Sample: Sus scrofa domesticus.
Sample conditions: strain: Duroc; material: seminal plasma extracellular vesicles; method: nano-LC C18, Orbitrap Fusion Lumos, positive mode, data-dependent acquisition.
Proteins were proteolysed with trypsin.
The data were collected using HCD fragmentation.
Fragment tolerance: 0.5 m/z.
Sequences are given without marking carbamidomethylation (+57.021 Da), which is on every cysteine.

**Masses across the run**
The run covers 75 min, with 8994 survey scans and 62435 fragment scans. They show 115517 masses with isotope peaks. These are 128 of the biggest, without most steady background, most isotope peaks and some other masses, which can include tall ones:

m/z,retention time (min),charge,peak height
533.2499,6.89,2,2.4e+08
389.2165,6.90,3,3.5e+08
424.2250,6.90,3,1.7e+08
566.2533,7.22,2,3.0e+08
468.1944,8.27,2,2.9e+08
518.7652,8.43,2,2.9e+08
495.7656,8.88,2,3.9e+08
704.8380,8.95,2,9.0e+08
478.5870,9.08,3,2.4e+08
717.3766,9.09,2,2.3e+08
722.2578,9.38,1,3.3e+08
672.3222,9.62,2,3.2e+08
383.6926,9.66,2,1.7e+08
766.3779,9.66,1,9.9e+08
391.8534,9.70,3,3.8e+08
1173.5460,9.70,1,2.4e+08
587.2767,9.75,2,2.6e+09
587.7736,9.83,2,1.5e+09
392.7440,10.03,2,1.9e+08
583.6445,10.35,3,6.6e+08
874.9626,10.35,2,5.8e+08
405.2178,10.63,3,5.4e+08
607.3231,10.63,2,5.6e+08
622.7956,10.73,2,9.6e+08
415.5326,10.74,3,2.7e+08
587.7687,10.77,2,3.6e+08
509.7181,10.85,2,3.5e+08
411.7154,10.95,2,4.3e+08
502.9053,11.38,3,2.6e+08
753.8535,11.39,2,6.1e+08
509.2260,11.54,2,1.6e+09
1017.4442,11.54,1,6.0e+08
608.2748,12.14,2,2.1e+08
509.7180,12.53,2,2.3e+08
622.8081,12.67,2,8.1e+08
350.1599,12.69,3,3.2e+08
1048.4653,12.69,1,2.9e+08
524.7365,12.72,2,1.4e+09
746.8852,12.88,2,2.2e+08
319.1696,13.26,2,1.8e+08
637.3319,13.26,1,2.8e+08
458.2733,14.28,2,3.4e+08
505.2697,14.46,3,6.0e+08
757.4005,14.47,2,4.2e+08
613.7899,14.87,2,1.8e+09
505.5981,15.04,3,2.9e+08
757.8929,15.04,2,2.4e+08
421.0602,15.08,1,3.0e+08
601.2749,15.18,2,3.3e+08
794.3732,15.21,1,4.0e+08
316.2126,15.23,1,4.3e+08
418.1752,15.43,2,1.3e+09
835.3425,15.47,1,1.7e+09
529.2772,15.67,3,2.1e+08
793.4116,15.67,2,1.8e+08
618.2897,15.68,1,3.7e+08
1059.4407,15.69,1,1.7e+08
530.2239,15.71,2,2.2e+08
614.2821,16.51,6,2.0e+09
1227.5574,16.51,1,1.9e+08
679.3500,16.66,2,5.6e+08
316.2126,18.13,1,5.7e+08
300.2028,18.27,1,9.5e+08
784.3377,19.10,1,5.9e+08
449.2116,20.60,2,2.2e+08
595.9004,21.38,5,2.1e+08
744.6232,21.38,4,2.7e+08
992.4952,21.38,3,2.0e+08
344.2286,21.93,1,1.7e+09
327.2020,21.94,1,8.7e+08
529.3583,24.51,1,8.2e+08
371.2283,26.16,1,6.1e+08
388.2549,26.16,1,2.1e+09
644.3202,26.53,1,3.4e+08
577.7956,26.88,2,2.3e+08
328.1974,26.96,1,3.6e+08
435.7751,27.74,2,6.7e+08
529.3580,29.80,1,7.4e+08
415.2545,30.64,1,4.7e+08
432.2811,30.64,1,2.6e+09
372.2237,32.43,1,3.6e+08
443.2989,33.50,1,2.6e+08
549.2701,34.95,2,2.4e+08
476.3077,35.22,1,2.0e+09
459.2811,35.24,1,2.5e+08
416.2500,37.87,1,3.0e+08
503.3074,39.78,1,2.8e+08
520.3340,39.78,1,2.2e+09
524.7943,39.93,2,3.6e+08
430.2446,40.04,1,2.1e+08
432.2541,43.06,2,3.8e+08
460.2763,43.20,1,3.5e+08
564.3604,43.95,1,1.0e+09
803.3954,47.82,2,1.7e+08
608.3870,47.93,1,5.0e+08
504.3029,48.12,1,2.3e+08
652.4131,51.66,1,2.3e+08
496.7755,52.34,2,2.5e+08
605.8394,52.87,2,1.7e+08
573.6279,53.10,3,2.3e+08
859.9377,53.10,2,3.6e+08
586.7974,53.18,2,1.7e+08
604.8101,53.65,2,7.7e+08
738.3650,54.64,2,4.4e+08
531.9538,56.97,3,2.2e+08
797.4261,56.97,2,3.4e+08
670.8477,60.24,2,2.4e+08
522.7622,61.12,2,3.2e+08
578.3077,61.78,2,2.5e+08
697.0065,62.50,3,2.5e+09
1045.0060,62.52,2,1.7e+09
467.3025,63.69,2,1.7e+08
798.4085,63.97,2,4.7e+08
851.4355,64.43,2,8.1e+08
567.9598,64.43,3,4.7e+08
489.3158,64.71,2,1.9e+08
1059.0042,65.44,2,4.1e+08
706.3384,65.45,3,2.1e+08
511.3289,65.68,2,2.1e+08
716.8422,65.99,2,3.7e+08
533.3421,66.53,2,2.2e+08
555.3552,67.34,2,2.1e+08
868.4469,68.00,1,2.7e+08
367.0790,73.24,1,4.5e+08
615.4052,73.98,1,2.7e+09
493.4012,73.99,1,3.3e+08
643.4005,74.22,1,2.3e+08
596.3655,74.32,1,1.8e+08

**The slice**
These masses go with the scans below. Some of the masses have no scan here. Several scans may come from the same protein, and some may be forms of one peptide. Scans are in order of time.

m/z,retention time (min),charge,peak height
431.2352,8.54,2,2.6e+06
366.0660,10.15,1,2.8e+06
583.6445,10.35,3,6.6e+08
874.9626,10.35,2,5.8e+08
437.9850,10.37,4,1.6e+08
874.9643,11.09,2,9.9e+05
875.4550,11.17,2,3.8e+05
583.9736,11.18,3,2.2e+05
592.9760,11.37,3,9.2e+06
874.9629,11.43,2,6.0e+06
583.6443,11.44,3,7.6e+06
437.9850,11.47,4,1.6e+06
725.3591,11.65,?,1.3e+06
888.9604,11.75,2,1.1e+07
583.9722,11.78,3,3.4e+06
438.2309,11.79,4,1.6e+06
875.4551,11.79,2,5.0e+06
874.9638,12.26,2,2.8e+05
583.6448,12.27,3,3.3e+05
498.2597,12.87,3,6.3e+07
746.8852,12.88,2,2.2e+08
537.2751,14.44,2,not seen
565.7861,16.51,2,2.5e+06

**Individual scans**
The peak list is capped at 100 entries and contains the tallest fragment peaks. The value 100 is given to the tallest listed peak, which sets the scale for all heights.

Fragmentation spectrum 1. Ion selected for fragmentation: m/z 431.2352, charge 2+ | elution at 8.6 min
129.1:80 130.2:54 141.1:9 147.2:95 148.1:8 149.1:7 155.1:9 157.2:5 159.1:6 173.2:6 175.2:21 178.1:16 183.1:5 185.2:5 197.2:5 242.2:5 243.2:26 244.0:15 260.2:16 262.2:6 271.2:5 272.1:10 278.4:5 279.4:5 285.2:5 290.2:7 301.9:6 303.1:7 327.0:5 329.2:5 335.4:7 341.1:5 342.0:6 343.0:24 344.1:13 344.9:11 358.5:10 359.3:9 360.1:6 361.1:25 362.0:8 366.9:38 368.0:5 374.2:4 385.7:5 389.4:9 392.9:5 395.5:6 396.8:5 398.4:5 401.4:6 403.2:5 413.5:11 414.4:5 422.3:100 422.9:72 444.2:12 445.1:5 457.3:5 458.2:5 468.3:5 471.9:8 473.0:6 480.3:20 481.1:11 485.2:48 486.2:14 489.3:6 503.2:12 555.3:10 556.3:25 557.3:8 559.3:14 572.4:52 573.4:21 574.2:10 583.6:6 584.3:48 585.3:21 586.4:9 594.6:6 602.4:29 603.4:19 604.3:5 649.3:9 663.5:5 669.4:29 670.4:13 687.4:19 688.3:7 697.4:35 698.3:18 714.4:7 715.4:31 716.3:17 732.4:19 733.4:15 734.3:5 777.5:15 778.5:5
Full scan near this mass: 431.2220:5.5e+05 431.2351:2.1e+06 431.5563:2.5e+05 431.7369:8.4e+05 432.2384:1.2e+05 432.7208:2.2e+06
Sequence: ECGRVIK (probable, 95%)
Protein: Major seminal plasma glycoprotein PSP-II (P35496)
Fragment ions: {"y1-H2O": 129.1, "y1": 147.2, "y2-H2O": 242.2, "y2-NH3": 243.2, "y2": 260.2, "b2-H2O": 272.1, "b2": 290.2, "b3-H2O": 329.2, "y3": 359.3, "y6++": 366.9, "precursor-H2O++": 422.3, "b4-H2O": 485.2, "b4": 503.2, "y5-NH3": 555.3, "y5": 572.4, "y5 M+1": 573.4, "b5-H2O": 584.3, "b5": 602.4, "a6": 687.4, "b6-H2O": 697.4, "y6-H2O": 714.4, "b6": 715.4, "b6 M+1": 716.3, "y6": 732.4}

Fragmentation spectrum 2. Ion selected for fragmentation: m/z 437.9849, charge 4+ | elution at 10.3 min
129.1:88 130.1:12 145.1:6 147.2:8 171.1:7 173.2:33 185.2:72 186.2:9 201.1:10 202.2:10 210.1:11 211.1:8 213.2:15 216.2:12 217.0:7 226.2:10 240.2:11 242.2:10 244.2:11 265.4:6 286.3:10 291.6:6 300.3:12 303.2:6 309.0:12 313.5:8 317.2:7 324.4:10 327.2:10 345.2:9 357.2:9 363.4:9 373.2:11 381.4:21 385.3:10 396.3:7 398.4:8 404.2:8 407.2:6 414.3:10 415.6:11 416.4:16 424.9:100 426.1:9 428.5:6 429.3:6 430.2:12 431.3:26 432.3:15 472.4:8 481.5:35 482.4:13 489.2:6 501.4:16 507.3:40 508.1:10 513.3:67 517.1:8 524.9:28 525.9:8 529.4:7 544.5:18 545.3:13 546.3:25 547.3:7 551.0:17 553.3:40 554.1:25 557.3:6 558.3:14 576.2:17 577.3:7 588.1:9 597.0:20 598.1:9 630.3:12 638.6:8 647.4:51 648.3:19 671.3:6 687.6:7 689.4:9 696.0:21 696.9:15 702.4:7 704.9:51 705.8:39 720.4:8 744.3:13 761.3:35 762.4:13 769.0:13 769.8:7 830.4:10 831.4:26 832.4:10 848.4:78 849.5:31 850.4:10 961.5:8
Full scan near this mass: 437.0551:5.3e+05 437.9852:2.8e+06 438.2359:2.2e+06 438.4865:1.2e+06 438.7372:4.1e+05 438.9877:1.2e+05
Sequence: VIKDTSGSISNTDRQK (secure, 99%)
Protein: Major seminal plasma glycoprotein PSP-II (P35496)
Fragment ions: {"y1-H2O": 129.1, "y1": 147.2, "b3++": 171.1, "a2": 185.2, "b2": 213.2, "y3++": 216.2, "y6++": 381.4, "y3-NH3": 414.3, "y7++": 424.9, "y3": 431.3, "y8++": 481.5, "y14+++": 513.3, "y9++": 524.9, "y4": 546.3, "y4 M+1": 547.3, "y10++": 553.3, "b5": 557.3, "y11++": 597.0, "y5 or y12++": 647.4, "y13++": 704.9, "y6": 761.3, "y6 M+1": 762.4, "y14++": 769.0, "y7-H2O": 830.4, "y7-NH3": 831.4, "y7-NH3 M+1": 832.4, "y7": 848.4, "y7 M+1": 849.5, "y8": 961.5}

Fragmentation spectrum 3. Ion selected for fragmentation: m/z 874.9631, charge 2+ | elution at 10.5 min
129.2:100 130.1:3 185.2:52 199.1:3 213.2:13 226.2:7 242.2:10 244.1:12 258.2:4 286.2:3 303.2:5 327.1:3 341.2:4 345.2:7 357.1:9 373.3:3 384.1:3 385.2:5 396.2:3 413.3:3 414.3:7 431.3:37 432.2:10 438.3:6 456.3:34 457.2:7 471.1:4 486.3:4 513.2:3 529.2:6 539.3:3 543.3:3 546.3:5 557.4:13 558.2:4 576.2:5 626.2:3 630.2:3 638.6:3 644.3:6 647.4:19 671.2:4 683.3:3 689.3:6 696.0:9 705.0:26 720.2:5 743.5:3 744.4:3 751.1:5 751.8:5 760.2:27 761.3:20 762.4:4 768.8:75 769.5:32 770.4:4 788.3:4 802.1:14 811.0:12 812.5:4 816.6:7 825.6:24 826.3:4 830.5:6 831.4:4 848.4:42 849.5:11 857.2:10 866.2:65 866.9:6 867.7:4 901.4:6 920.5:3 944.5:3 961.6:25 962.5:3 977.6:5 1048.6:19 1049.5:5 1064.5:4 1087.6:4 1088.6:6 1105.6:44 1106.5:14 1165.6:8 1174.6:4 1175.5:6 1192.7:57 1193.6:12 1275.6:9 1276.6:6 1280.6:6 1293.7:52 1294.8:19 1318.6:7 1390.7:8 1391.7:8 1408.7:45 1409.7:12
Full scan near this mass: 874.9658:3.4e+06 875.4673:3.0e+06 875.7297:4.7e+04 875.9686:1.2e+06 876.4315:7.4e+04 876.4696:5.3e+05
The same neutral mass as scan 2, at another charge and at about the same time. Recurring here: scan 2's b2, b5, y3, y4, y7, y8, y13++ and y14++.
Sequence: VIKDTSGSISNTDRQK (secure, 99%)
Protein: Major seminal plasma glycoprotein PSP-II (P35496)
Fragment ions: {"y1-H2O": 129.2, "a2": 185.2, "b2": 213.2, "y2-NH3": 258.2, "b3": 341.2, "y3-H2O": 413.3, "y3-NH3": 414.3, "y3": 431.3, "y3 M+1": 432.2, "b4-H2O": 438.3, "b4": 456.3, "b4 M+1": 457.2, "b5-H2O": 539.3, "y4": 546.3, "b5": 557.4, "b5 M+1": 558.2, "b6": 644.3, "y5": 647.4, "y13-H2O++": 696.0, "y13++": 705.0, "y6-H2O": 743.5, "y14++": 768.8, "b15++": 802.1, "y15++": 825.6, "y7-H2O": 830.5, "y7": 848.4, "y7 M+1": 849.5, "precursor-H2O++": 866.2, "b9": 901.4, "y8-NH3": 944.5, "y8": 961.6, "y8 M+1": 962.5, "y9": 1048.6, "y9 M+1": 1049.5, "y10-H2O": 1087.6, "y10-NH3": 1088.6, "y10": 1105.6, "y10 M+1": 1106.5, "y11-H2O": 1174.6, "y11-NH3": 1175.5, "y11": 1192.7, "y11 M+1": 1193.6, "y12-H2O": 1275.6, "y12": 1293.7, "y12 M+1": 1294.8, "b13": 1318.6, "y13-H2O": 1390.7, "y13": 1408.7, "y13 M+1": 1409.7}

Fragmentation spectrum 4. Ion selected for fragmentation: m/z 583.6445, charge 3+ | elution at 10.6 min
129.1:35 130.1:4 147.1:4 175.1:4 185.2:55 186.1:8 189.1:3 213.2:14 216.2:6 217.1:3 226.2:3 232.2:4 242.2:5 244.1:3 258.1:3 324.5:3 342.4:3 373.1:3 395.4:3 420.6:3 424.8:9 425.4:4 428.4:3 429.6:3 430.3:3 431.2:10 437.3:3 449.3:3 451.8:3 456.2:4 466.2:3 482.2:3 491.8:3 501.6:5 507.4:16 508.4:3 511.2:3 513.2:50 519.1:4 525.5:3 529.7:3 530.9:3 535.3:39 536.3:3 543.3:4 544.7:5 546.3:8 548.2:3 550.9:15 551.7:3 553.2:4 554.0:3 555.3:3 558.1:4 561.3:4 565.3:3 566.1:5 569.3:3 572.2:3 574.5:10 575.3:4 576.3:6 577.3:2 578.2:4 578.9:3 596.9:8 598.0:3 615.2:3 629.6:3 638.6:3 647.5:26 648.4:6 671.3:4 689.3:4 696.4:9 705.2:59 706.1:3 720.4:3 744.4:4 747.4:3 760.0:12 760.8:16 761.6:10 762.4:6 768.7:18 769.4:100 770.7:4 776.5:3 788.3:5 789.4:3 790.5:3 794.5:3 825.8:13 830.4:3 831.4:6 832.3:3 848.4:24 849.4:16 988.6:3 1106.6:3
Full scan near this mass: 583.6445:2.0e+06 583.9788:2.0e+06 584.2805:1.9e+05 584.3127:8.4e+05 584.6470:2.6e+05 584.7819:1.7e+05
The same neutral mass as scan 3, in a different charge state and at about the same time. Shared peaks include scan 3's b2, b4, y3, y4, y7, y13++, y14++ and y15++.
Sequence: VIKDTSGSISNTDRQK (secure, 99%)
Protein: Major seminal plasma glycoprotein PSP-II (P35496)
Fragment ions: {"y1-H2O": 129.1, "y1": 147.1, "a2": 185.2, "b2": 213.2, "y7++": 424.8, "y3": 431.2, "b4": 456.2, "y14+++": 513.2, "b15+++": 535.3, "y4": 546.3, "y15+++": 550.9, "y11++": 596.9, "y12++ or y5": 647.5, "y13++": 705.2, "y14-H2O++": 760.0, "y14++": 768.7, "b8": 788.3, "b8 M+1": 789.4, "y15++": 825.8, "y7-NH3": 831.4, "y7-NH3 M+1": 832.3, "y7": 848.4, "y7 M+1": 849.4, "b10": 988.6}

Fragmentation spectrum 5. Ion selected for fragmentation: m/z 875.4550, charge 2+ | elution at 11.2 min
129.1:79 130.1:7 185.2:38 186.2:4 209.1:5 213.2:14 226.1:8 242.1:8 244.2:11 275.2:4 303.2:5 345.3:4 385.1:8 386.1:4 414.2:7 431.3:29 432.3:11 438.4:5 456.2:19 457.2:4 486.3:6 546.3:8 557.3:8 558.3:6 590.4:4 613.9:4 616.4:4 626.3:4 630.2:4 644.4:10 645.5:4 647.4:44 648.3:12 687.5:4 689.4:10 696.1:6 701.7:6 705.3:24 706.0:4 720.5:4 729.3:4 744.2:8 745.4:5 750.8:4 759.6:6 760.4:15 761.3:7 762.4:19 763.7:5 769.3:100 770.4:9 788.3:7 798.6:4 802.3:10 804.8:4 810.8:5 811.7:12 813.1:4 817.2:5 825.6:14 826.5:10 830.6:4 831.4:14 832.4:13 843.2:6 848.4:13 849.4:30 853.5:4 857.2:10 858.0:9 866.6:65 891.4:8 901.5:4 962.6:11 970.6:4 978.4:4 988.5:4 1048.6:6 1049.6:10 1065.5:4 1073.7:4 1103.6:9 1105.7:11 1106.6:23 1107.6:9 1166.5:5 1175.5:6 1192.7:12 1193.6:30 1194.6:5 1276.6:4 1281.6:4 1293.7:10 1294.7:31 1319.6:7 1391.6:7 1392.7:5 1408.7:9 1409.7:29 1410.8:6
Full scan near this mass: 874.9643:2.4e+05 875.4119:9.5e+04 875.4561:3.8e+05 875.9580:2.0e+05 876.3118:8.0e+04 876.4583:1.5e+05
Compared with scan 4, the neutral mass is about 0.98 Da heavier. Recurring here: that scan's b2, b4, b8, b10, y3 and y4.
Sequence: VIKDTSGSISN[Deamidated]TDRQK (probable, 95%)
Protein: Major seminal plasma glycoprotein PSP-II (P35496)
Fragment ions: {"y1-H2O": 129.1, "a2": 185.2, "b2": 213.2, "y2": 275.2, "y3": 431.3, "y3 M+1": 432.3, "b4-H2O": 438.4, "b4": 456.2, "b4 M+1": 457.2, "y4": 546.3, "b5": 557.3, "a6": 616.4, "b6": 644.4, "b6 M+1": 645.5, "y5": 647.4, "y5 M+1": 648.3, "y14-H2O++ or a8": 760.4, "y6": 762.4, "y14++": 769.3, "b8": 788.3, "y7-H2O": 831.4, "y7": 849.4, "precursor-H2O++": 866.6, "b9": 901.5, "y8": 962.6, "b10-H2O": 970.6, "b10": 988.5, "y9": 1049.6, "b11": 1103.6, "y10": 1106.6, "y10 M+1": 1107.6, "y11-H2O": 1175.5, "y11": 1193.6, "y11 M+1": 1194.6, "y12": 1294.7, "b13": 1319.6, "y13-H2O": 1391.6, "y13": 1409.7, "y13 M+1": 1410.8}

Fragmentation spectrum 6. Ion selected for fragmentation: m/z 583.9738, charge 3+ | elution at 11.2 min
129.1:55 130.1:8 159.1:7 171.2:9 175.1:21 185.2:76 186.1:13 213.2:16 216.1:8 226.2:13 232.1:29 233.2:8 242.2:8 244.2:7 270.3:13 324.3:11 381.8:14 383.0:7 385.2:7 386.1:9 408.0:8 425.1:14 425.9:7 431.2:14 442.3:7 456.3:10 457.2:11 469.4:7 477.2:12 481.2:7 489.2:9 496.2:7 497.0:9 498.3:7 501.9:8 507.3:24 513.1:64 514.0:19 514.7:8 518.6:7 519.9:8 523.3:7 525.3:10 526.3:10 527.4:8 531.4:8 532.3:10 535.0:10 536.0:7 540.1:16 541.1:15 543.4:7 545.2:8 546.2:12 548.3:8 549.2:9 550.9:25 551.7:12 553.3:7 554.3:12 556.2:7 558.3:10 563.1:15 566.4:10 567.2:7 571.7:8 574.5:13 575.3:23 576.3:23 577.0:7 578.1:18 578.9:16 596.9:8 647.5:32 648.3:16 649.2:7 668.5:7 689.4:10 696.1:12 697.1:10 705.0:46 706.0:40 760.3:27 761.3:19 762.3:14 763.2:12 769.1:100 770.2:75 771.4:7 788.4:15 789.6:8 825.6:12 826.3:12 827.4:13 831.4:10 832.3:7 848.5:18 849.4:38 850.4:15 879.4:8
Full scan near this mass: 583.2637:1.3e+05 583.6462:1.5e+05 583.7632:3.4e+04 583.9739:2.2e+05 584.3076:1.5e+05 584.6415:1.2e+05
The same neutral mass as scan 5, in a different charge state and at about the same time. Shared peaks include that scan's b2, b4, b8, y3, y4, y5, y7 and y14++.
Sequence: VIKDTSGSISN[Deamidated]TDRQK (probable, 85%)
Protein: Major seminal plasma glycoprotein PSP-II (P35496)
Fragment ions: {"y1-H2O": 129.1, "b3++": 171.2, "a2": 185.2, "b2": 213.2, "b3-NH3 or y5++": 324.3, "y3": 431.2, "b4": 456.3, "y9++": 525.3, "y4": 546.2, "y5": 647.5, "y5 M+1": 648.3, "y13++": 705.0, "y14++": 769.1, "b8": 788.4, "b8 M+1": 789.6, "y7": 849.4, "y7 M+1": 850.4}

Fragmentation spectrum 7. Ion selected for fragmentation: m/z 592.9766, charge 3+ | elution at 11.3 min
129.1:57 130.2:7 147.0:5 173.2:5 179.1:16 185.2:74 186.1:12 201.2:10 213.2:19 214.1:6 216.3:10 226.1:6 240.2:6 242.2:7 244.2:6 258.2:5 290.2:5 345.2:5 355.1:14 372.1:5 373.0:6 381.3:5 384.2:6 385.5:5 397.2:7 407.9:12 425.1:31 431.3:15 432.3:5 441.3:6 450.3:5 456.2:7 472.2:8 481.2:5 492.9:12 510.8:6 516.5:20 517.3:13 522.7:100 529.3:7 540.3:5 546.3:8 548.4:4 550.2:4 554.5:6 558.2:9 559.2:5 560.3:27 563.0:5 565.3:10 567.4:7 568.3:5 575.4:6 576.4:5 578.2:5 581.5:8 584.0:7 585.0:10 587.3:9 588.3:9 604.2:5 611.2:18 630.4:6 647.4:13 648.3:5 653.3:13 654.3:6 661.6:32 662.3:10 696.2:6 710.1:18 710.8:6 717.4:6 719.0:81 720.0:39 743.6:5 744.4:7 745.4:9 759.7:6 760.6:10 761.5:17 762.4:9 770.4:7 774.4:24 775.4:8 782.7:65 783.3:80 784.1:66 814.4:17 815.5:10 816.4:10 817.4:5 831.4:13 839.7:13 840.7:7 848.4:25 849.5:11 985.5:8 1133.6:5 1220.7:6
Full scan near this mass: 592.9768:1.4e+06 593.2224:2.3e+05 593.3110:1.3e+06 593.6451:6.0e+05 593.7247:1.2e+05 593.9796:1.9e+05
Compared with scan 4, the neutral mass is about 28.00 Da heavier. Shared peaks include scan 4's b2, y1, y3, y4, y7 and y7++. Moved by the same mass, divided by the ion's charge: that scan's b8 to 816.4, y11++ to 611.2, y13++ to 719.0, y14+++ to 522.7, y15++ to 839.7.
Sequence: VIKDTSGS[Formyl]ISNTDRQK (favoured, 70%); alternatively VIKDTS[Formyl]GSISNTDRQK (outside chance, 10%); alternatively VIKDT[Formyl]SGSISNTDRQK (outside chance, 10%)
Too few site-determining ions to place the modification firmly.
Protein: Major seminal plasma glycoprotein PSP-II (P35496)
Fragment ions (best match): {"y1-H2O": 129.1, "y1": 147.0, "a2": 185.2, "b2": 213.2, "y3++": 216.3, "y2-NH3": 258.2, "y11+++": 407.9, "y7++": 425.1, "y3": 431.3, "y3 M+1": 432.3, "y14+++": 522.7, "b5-NH3": 540.3, "y4": 546.3, "y15+++": 560.3, "y10++": 567.4, "precursor-H2O+++": 587.3, "y11++": 611.2, "y5": 647.4, "y5 M+1": 648.3, "y12++": 661.6, "y13-H2O++": 710.1, "y13++": 719.0, "y6-NH3": 744.4, "y6": 761.5, "y6 M+1": 762.4, "y14++": 783.3, "b8": 816.4, "b8 M+1": 817.4, "y7-NH3": 831.4, "y15++": 839.7, "y7": 848.4, "y7 M+1": 849.5, "y10": 1133.6, "y11": 1220.7}

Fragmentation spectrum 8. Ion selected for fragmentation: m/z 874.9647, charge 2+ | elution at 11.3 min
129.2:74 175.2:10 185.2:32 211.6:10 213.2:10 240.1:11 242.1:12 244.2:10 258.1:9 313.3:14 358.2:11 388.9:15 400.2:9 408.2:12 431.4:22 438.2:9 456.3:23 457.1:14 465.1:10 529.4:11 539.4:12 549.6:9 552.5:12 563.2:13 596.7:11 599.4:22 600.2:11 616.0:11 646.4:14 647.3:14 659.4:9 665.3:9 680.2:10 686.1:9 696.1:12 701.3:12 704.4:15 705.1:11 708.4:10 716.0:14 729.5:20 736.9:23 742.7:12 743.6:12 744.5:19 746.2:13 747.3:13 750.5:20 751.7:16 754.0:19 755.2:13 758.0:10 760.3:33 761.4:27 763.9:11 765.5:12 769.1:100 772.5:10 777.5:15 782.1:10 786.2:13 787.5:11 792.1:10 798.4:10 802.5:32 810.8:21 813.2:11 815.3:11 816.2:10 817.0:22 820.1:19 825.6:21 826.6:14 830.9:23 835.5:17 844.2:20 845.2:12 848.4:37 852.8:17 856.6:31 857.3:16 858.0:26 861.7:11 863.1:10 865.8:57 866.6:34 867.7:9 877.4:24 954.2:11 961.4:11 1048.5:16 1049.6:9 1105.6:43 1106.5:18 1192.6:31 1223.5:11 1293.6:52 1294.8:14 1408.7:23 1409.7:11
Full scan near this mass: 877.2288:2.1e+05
The same neutral mass as scan 4, in a different charge state. The peaks in common include that scan's b2, b4, y3, y7, y14++ and y15++.
Sequence: VIKDTSGSISNTDRQK (secure, 99%)
Protein: Major seminal plasma glycoprotein PSP-II (P35496)
Fragment ions: {"y1-H2O": 129.2, "a2": 185.2, "b2": 213.2, "a3": 313.3, "y3": 431.4, "b4-H2O": 438.2, "b4": 456.3, "b5-H2O": 539.4, "y5": 647.3, "b7": 701.3, "y6": 761.4, "y14++": 769.1, "y15++": 825.6, "y7": 848.4, "precursor-H2O++": 865.8, "y8": 961.4, "y9": 1048.5, "y9 M+1": 1049.6, "y10": 1105.6, "y10 M+1": 1106.5, "y11": 1192.6, "y12": 1293.6, "y12 M+1": 1294.8, "y13": 1408.7, "y13 M+1": 1409.7}

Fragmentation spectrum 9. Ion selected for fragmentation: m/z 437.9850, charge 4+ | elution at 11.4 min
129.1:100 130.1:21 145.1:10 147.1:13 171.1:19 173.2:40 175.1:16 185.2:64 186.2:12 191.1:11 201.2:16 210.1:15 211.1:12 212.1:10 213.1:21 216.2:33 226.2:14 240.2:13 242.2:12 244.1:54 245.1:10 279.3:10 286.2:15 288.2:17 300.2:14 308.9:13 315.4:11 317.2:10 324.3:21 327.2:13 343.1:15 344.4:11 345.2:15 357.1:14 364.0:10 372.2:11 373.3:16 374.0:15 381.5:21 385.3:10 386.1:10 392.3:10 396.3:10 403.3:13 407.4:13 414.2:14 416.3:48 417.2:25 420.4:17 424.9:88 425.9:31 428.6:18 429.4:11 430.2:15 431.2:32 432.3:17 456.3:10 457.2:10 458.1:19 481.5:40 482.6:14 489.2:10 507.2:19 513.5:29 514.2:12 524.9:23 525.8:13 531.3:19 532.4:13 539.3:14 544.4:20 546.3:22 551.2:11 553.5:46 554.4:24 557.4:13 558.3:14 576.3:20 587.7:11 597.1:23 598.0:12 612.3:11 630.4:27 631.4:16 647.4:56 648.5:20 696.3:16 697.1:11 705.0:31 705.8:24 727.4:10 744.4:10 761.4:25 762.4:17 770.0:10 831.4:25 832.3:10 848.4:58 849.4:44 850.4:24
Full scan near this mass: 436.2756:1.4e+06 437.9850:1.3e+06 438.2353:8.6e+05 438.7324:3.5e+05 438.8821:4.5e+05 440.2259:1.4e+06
Same precursor as scan 2. Recurring here: scan 2's y4, y6, y7, y7++, y8++, y9++, y10++ and y13++.
Sequence: VIKDTSGSISNTDRQK (secure, 99%)
Protein: Major seminal plasma glycoprotein PSP-II (P35496)
Fragment ions: {"y1-H2O": 129.1, "y1": 147.1, "a2": 185.2, "b2": 213.1, "y3++": 216.2, "y7++": 424.9, "y3": 431.2, "b4": 456.3, "y8++": 481.5, "y9++": 524.9, "y4": 546.3, "y10++": 553.5, "b5": 557.4, "y5 or y12++": 647.4, "y13++": 705.0, "y6": 761.4, "y7": 848.4}

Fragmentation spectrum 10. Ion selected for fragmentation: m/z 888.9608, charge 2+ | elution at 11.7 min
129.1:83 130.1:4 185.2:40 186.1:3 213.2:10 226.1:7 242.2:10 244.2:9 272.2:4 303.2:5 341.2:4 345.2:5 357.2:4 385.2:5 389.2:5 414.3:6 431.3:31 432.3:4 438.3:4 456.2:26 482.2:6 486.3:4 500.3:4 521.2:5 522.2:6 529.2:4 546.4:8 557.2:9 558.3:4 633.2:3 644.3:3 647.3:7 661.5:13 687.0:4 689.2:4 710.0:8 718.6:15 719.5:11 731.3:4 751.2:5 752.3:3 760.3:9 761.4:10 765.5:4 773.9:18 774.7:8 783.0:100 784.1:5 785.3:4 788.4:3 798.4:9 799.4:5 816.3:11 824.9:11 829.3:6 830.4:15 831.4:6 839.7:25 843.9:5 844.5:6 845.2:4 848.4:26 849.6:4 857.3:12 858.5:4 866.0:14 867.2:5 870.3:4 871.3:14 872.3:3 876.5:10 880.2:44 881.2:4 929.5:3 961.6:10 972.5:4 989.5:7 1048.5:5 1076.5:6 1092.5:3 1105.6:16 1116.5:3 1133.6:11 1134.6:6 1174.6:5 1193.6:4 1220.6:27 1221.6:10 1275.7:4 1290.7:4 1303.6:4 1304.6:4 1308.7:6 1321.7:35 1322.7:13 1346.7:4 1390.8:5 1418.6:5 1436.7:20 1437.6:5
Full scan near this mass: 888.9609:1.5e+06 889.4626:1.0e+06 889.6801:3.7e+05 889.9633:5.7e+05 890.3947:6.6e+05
Relative to scan 8, the neutral mass is about 27.99 Da heavier. The peaks in common include that scan's b2, b4, y3, y5, y6, y7 and y8. Moved by the same mass: scan 8's y9 to 1076.5, y10 to 1133.6, y11 to 1220.6, y12 to 1321.7, y13 to 1436.7.
Sequence: VIKDTSGS[Formyl]ISNTDRQK (favoured, 75%); alternatively VIKDTS[Formyl]GSISNTDRQK (outside chance, 10%)
Too few site-determining ions to place the modification firmly.
Protein: Major seminal plasma glycoprotein PSP-II (P35496)
Fragment ions (best match): {"y1-H2O": 129.1, "a2": 185.2, "b2": 213.2, "b3": 341.2, "y3-NH3": 414.3, "y3": 431.3, "y3 M+1": 432.3, "b4-H2O": 438.3, "b4": 456.2, "y4": 546.4, "b5": 557.2, "b5 M+1": 558.3, "b6": 644.3, "y5": 647.3, "y12++": 661.5, "y6": 761.4, "y14-H2O++": 773.9, "y14++": 783.0, "a8": 788.4, "b8-H2O": 798.4, "y7-H2O or y15-H2O++": 830.4, "y15++": 839.7, "y7": 848.4, "y7 M+1": 849.6, "precursor-H2O++": 880.2, "b9": 929.5, "y8": 961.6, "y9": 1076.5, "y10-NH3": 1116.5, "y10": 1133.6, "y10 M+1": 1134.6, "y11": 1220.6, "y11 M+1": 1221.6, "y12-H2O": 1303.6, "y12": 1321.7, "y12 M+1": 1322.7, "b13": 1346.7, "y13-H2O": 1418.6, "y13": 1436.7, "y13 M+1": 1437.6}

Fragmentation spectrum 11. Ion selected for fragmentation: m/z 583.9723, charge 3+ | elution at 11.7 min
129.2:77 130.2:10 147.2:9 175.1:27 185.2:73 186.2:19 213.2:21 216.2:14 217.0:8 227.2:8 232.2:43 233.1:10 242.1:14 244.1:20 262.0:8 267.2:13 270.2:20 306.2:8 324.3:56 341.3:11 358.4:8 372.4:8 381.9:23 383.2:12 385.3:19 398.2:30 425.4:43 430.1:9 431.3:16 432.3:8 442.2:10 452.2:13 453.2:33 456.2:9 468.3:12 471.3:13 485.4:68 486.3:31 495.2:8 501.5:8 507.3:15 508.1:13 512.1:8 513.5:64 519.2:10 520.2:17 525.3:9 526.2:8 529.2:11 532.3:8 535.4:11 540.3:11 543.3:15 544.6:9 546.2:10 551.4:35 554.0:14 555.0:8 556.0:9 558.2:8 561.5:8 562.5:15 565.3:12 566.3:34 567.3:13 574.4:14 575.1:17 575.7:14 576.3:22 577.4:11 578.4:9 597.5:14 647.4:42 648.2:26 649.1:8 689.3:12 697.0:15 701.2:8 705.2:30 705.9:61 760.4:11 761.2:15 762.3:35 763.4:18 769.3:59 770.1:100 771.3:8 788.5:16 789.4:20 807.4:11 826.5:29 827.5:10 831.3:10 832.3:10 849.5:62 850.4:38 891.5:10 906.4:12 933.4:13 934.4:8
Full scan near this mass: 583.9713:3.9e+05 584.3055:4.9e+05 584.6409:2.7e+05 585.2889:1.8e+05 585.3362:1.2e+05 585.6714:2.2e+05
The same neutral mass as scan 5, at another charge. Shared peaks include scan 5's b4, b8, y3, y4, y5, y6, y7 and y14++.
Sequence: VIKDTSGSISN[Deamidated]TDRQK (probable, 95%)
Protein: Major seminal plasma glycoprotein PSP-II (P35496)
Fragment ions: {"y1-H2O": 129.2, "y1": 147.2, "a2": 185.2, "b2": 213.2, "y5++ or b3-NH3": 324.3, "b3": 341.3, "y7++": 425.4, "y3": 431.3, "b4": 456.2, "y14+++": 513.5, "y9++": 525.3, "y4": 546.2, "y15+++": 551.4, "y10++": 554.0, "y11++": 597.5, "y5": 647.4, "y13++": 705.2, "y6": 762.3, "y6 M+1": 763.4, "y14++": 769.3, "b8": 788.5, "y7": 849.5, "y7 M+1": 850.4}

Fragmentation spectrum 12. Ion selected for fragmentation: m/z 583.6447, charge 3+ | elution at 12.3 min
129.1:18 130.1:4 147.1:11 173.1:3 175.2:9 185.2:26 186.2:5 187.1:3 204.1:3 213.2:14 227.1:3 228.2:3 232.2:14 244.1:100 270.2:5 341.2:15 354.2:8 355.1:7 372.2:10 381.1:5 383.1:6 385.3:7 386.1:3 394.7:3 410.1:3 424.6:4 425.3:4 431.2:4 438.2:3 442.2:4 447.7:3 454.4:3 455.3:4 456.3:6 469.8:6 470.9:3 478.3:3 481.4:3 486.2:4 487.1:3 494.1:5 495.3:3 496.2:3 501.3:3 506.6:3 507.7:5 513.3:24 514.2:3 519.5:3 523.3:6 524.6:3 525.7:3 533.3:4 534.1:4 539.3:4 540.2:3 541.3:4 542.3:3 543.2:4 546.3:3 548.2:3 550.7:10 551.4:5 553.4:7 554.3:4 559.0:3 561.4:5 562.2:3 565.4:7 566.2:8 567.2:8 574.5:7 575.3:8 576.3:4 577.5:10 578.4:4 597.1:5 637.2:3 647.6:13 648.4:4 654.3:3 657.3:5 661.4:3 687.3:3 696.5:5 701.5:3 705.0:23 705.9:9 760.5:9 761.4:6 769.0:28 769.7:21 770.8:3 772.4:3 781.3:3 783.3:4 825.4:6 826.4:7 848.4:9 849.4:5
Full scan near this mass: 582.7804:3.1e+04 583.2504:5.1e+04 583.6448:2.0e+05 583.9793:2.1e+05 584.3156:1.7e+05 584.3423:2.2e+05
The same precursor as scan 4, but 2 min later. The peaks in common include scan 4's y1, y3, y4, y7, y13++, y14++, y14+++ and y15+++.
Sequence: VIKDTSGSISNTDRQK (secure, 99%)
Protein: Major seminal plasma glycoprotein PSP-II (P35496)
Fragment ions: {"y1-H2O": 129.1, "y1": 147.1, "a2": 185.2, "b2": 213.2, "b3": 341.2, "y3": 431.2, "b4": 456.3, "y14+++": 513.3, "y4": 546.3, "y15+++": 550.7, "y12++ or y5": 647.6, "b7": 701.5, "y13++": 705.0, "y14++": 769.0, "y7": 848.4, "y7 M+1": 849.4}

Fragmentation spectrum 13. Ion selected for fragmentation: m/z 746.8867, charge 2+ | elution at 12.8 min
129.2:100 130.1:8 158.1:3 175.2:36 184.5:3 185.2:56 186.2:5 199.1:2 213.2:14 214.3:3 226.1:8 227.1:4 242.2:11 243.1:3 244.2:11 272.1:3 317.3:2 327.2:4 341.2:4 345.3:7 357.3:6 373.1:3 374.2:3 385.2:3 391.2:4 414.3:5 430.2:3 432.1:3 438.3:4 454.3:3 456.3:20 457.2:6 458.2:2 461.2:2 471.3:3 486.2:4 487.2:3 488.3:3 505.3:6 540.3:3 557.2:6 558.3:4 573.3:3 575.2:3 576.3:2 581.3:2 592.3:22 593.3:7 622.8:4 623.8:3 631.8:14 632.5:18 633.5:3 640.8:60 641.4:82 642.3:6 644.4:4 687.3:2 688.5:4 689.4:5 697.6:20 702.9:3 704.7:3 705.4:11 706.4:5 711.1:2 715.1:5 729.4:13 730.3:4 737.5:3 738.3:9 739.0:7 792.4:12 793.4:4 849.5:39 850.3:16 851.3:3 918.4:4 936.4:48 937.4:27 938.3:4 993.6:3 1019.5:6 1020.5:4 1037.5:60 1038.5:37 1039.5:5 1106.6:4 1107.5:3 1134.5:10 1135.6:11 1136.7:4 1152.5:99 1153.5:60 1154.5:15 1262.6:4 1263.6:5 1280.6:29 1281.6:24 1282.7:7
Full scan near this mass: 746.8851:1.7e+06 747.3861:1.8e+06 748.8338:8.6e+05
Compared with scan 2, the neutral mass is about 256.15 Da lighter. Recurring here: that scan's b2. Moved by the same mass, divided by the ion's charge: that scan's y3 to 175.2 (y1 here), y6 to 505.3 (y4 here), y7 to 592.3 (y5 here), y8 to 705.4 (y6 here), y14++ to 640.8 (y12++ here).
Sequence: VIKDTSGSISNTDR (secure, 99%)
Protein: Major seminal plasma glycoprotein PSP-II (P35496)
Fragment ions: {"y1-NH3": 158.1, "y1": 175.2, "a2": 185.2, "b2": 213.2, "y2-H2O": 272.1, "b3": 341.2, "y3-NH3": 374.2, "y3": 391.2, "b4-H2O": 438.3, "b4": 456.3, "b4 M+1": 457.2, "y4-NH3": 488.3, "y4": 505.3, "b5-NH3": 540.3, "y5": 592.3, "y5 M+1": 593.3, "y12-H2O++": 631.8, "y12++": 640.8, "b6": 644.4, "y6-H2O": 687.3, "y13++": 697.6, "y6": 705.4, "y6 M+1": 706.4, "y7": 792.4, "y7 M+1": 793.4, "y8": 849.5, "y8 M+1": 850.3, "y9-H2O": 918.4, "y9": 936.4, "y9 M+1": 937.4, "y10-H2O": 1019.5, "y10": 1037.5, "y10 M+1": 1038.5, "y11-H2O": 1134.5, "y11-NH3": 1135.6, "y11-NH3 M+1": 1136.7, "y11": 1152.5, "y11 M+1": 1153.5, "y12-H2O": 1262.6, "y12-NH3": 1263.6, "y12": 1280.6, "y12 M+1": 1281.6}

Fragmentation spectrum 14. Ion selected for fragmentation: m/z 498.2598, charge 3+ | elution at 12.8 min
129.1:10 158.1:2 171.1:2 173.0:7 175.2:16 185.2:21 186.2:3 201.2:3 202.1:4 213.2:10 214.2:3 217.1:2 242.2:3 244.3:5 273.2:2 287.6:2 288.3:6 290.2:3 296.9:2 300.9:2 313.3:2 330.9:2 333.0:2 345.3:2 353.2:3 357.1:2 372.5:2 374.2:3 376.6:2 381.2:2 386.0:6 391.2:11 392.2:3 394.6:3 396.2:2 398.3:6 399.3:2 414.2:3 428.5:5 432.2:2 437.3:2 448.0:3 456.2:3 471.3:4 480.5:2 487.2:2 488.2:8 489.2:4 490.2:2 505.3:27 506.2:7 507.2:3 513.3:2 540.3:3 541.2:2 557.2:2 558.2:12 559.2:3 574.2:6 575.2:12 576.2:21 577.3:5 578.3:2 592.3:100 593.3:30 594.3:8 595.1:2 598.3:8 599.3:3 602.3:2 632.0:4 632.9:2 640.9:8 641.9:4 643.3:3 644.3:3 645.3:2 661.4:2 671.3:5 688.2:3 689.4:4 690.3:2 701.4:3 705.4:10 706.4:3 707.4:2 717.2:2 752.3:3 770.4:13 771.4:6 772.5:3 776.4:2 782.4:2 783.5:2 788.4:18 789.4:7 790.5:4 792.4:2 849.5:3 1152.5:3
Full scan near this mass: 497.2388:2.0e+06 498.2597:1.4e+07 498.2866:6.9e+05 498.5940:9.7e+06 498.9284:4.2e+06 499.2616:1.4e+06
The same neutral mass as scan 13, at another charge and at about the same time. Recurring here: scan 13's y3, y4, y5, y6, y7, y8, y11 and y12++.
Sequence: VIKDTSGSISNTDR (secure, 99%)
Protein: Major seminal plasma glycoprotein PSP-II (P35496)
Fragment ions: {"y1-NH3": 158.1, "y1": 175.2, "a2": 185.2, "b2": 213.2, "y2": 290.2, "y3-NH3": 374.2, "y3": 391.2, "y3 M+1": 392.2, "y4-NH3": 488.2, "y4": 505.3, "y4 M+1": 506.2, "b5-NH3": 540.3, "y5-NH3": 575.2, "y5": 592.3, "y5 M+1": 593.3, "y12++": 640.9, "b7": 701.4, "y6": 705.4, "y6 M+1": 706.4, "b8-H2O": 770.4, "b8": 788.4, "b8 M+1": 789.4, "y7": 792.4, "y8": 849.5, "y11": 1152.5}

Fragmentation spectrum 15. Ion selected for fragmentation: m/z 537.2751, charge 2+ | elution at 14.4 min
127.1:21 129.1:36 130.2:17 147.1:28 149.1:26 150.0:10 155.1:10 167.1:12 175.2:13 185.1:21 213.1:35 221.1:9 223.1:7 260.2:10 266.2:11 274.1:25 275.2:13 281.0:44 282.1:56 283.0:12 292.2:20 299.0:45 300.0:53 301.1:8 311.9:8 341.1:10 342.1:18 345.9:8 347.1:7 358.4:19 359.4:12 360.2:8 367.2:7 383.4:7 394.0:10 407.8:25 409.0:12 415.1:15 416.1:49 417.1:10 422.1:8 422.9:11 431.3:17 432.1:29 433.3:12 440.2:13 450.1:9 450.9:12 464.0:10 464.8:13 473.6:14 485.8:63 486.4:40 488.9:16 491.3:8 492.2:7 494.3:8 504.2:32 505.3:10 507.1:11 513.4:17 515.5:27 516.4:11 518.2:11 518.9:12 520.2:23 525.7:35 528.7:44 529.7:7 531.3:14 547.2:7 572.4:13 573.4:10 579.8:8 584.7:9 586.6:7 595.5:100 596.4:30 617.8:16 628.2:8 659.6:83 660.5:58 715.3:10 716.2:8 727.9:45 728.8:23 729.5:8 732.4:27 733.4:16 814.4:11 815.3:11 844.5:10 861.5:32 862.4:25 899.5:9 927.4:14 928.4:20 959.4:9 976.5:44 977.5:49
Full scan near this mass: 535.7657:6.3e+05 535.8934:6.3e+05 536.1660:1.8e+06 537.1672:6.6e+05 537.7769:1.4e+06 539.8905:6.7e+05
Against scan 1, the neutral mass is about 212.08 Da heavier. Recurring here: that scan's y1, y2, y5, y6 and y6++. Shifted by that mass: scan 1's b4 to 715.3 (b6 here), b5 to 814.4 (b7 here), b6 to 927.4 (b8 here).
Sequence: PDECGRVIK (secure, 99%)
Protein: Major seminal plasma glycoprotein PSP-II (P35496)
Fragment ions: {"y1-H2O": 129.1, "y1": 147.1, "a2": 185.1, "b2": 213.1, "y2": 260.2, "b3": 342.1, "y6++": 367.2, "y7++": 431.3, "y8++": 488.9, "y4": 515.5, "y4 M+1": 516.4, "precursor-H2O++": 528.7, "y5": 572.4, "b6": 715.3, "y6": 732.4, "y6 M+1": 733.4, "b7": 814.4, "y7-NH3": 844.5, "y7": 861.5, "b8": 927.4, "y8-NH3": 959.4, "y8": 976.5}

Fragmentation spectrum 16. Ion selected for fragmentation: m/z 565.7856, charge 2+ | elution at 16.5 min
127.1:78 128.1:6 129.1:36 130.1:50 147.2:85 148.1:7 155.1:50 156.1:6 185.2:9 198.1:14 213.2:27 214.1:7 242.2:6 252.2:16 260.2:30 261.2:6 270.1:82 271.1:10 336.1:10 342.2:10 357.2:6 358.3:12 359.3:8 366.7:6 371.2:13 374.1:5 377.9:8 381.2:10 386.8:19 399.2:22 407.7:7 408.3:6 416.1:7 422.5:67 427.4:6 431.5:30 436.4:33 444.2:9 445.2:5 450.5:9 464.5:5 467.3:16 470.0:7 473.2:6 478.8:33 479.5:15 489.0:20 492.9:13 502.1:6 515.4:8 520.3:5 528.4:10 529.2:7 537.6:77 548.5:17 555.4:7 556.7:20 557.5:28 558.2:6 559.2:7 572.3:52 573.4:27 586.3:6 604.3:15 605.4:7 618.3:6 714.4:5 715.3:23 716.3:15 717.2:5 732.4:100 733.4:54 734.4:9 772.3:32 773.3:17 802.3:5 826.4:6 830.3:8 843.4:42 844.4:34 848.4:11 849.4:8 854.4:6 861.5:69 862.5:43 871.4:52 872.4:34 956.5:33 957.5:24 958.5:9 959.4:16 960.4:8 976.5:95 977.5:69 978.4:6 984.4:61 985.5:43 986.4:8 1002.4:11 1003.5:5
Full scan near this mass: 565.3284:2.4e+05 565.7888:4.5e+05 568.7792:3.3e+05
Against scan 15, this peptide measures about 57.02 Da heavier. Recurring here: that scan's y4, y5, y6, y6++, y7, y7++, y8 and y8++. Moved by the same mass: scan 15's b2 to 270.1 (b3 here), b3 to 399.2 (b4 here), b6 to 772.3 (b7 here), b7 to 871.4 (b8 here), b8 to 984.4 (b9 here).
Sequence: GPDECGRVIK (secure, 99%)
Protein: Major seminal plasma glycoprotein PSP-II (P35496)
Fragment ions: {"a2": 127.1, "y1-H2O": 129.1, "y1": 147.2, "b2": 155.1, "b3-H2O": 252.2, "y2": 260.2, "b3": 270.1, "y3": 359.3, "y6++": 366.7, "a4": 371.2, "b4-H2O": 381.2, "b7++": 386.8, "b4": 399.2, "y7++": 431.5, "b8++": 436.4, "y8++": 489.0, "b9++": 492.9, "y4": 515.4, "y9++": 537.6, "y5-NH3": 555.4, "precursor-H2O++": 556.7, "b5": 559.2, "y5": 572.3, "y6": 732.4, "y6 M+1": 733.4, "b7": 772.3, "b7 M+1": 773.3, "b8-NH3": 854.4, "y7": 861.5, "y7 M+1": 862.5, "b8": 871.4, "b8 M+1": 872.4, "y8-NH3": 959.4, "y8-NH3 M+1": 960.4, "y8": 976.5, "y8 M+1": 977.5, "b9": 984.4, "b9 M+1": 985.5}

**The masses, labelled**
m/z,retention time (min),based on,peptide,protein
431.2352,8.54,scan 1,ECGRVIK,Major seminal plasma glycoprotein PSP-II (P35496)
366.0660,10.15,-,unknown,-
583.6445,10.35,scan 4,VIKDTSGSISNTDRQK,Major seminal plasma glycoprotein PSP-II (P35496)
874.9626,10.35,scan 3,VIKDTSGSISNTDRQK,Major seminal plasma glycoprotein PSP-II (P35496)
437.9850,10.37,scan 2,VIKDTSGSISNTDRQK,Major seminal plasma glycoprotein PSP-II (P35496)
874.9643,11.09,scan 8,VIKDTSGSISNTDRQK,Major seminal plasma glycoprotein PSP-II (P35496)
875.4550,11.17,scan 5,VIKDTSGSISN[Deamidated]TDRQK,Major seminal plasma glycoprotein PSP-II (P35496)
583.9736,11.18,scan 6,VIKDTSGSISN[Deamidated]TDRQK,Major seminal plasma glycoprotein PSP-II (P35496)
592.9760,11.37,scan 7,VIKDTSGS[Formyl]ISNTDRQK (site uncertain),Major seminal plasma glycoprotein PSP-II (P35496)
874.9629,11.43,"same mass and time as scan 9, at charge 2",VIKDTSGSISNTDRQK,Major seminal plasma glycoprotein PSP-II (P35496)
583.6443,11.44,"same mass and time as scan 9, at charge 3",VIKDTSGSISNTDRQK,Major seminal plasma glycoprotein PSP-II (P35496)
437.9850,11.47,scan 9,VIKDTSGSISNTDRQK,Major seminal plasma glycoprotein PSP-II (P35496)
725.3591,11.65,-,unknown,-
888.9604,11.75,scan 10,VIKDTSGS[Formyl]ISNTDRQK (site uncertain),Major seminal plasma glycoprotein PSP-II (P35496)
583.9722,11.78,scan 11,VIKDTSGSISN[Deamidated]TDRQK,Major seminal plasma glycoprotein PSP-II (P35496)
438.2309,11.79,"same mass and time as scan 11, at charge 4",VIKDTSGSISN[Deamidated]TDRQK,Major seminal plasma glycoprotein PSP-II (P35496)
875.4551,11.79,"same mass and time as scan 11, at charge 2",VIKDTSGSISN[Deamidated]TDRQK,Major seminal plasma glycoprotein PSP-II (P35496)
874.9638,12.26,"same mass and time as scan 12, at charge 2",VIKDTSGSISNTDRQK,Major seminal plasma glycoprotein PSP-II (P35496)
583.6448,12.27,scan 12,VIKDTSGSISNTDRQK,Major seminal plasma glycoprotein PSP-II (P35496)
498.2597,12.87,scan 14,VIKDTSGSISNTDR,Major seminal plasma glycoprotein PSP-II (P35496)
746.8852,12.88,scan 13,VIKDTSGSISNTDR,Major seminal plasma glycoprotein PSP-II (P35496)
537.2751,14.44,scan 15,PDECGRVIK,Major seminal plasma glycoprotein PSP-II (P35496)
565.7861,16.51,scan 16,GPDECGRVIK,Major seminal plasma glycoprotein PSP-II (P35496)

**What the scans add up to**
- Scans 1, 2, 3, 4, 5, 6, 7, 8, 9, 10, 11, 12, 13, 14, 15 and 16: 5 peptides of Major seminal plasma glycoprotein PSP-II (P35496). These scans cover residues 26-48 of its 137 residues.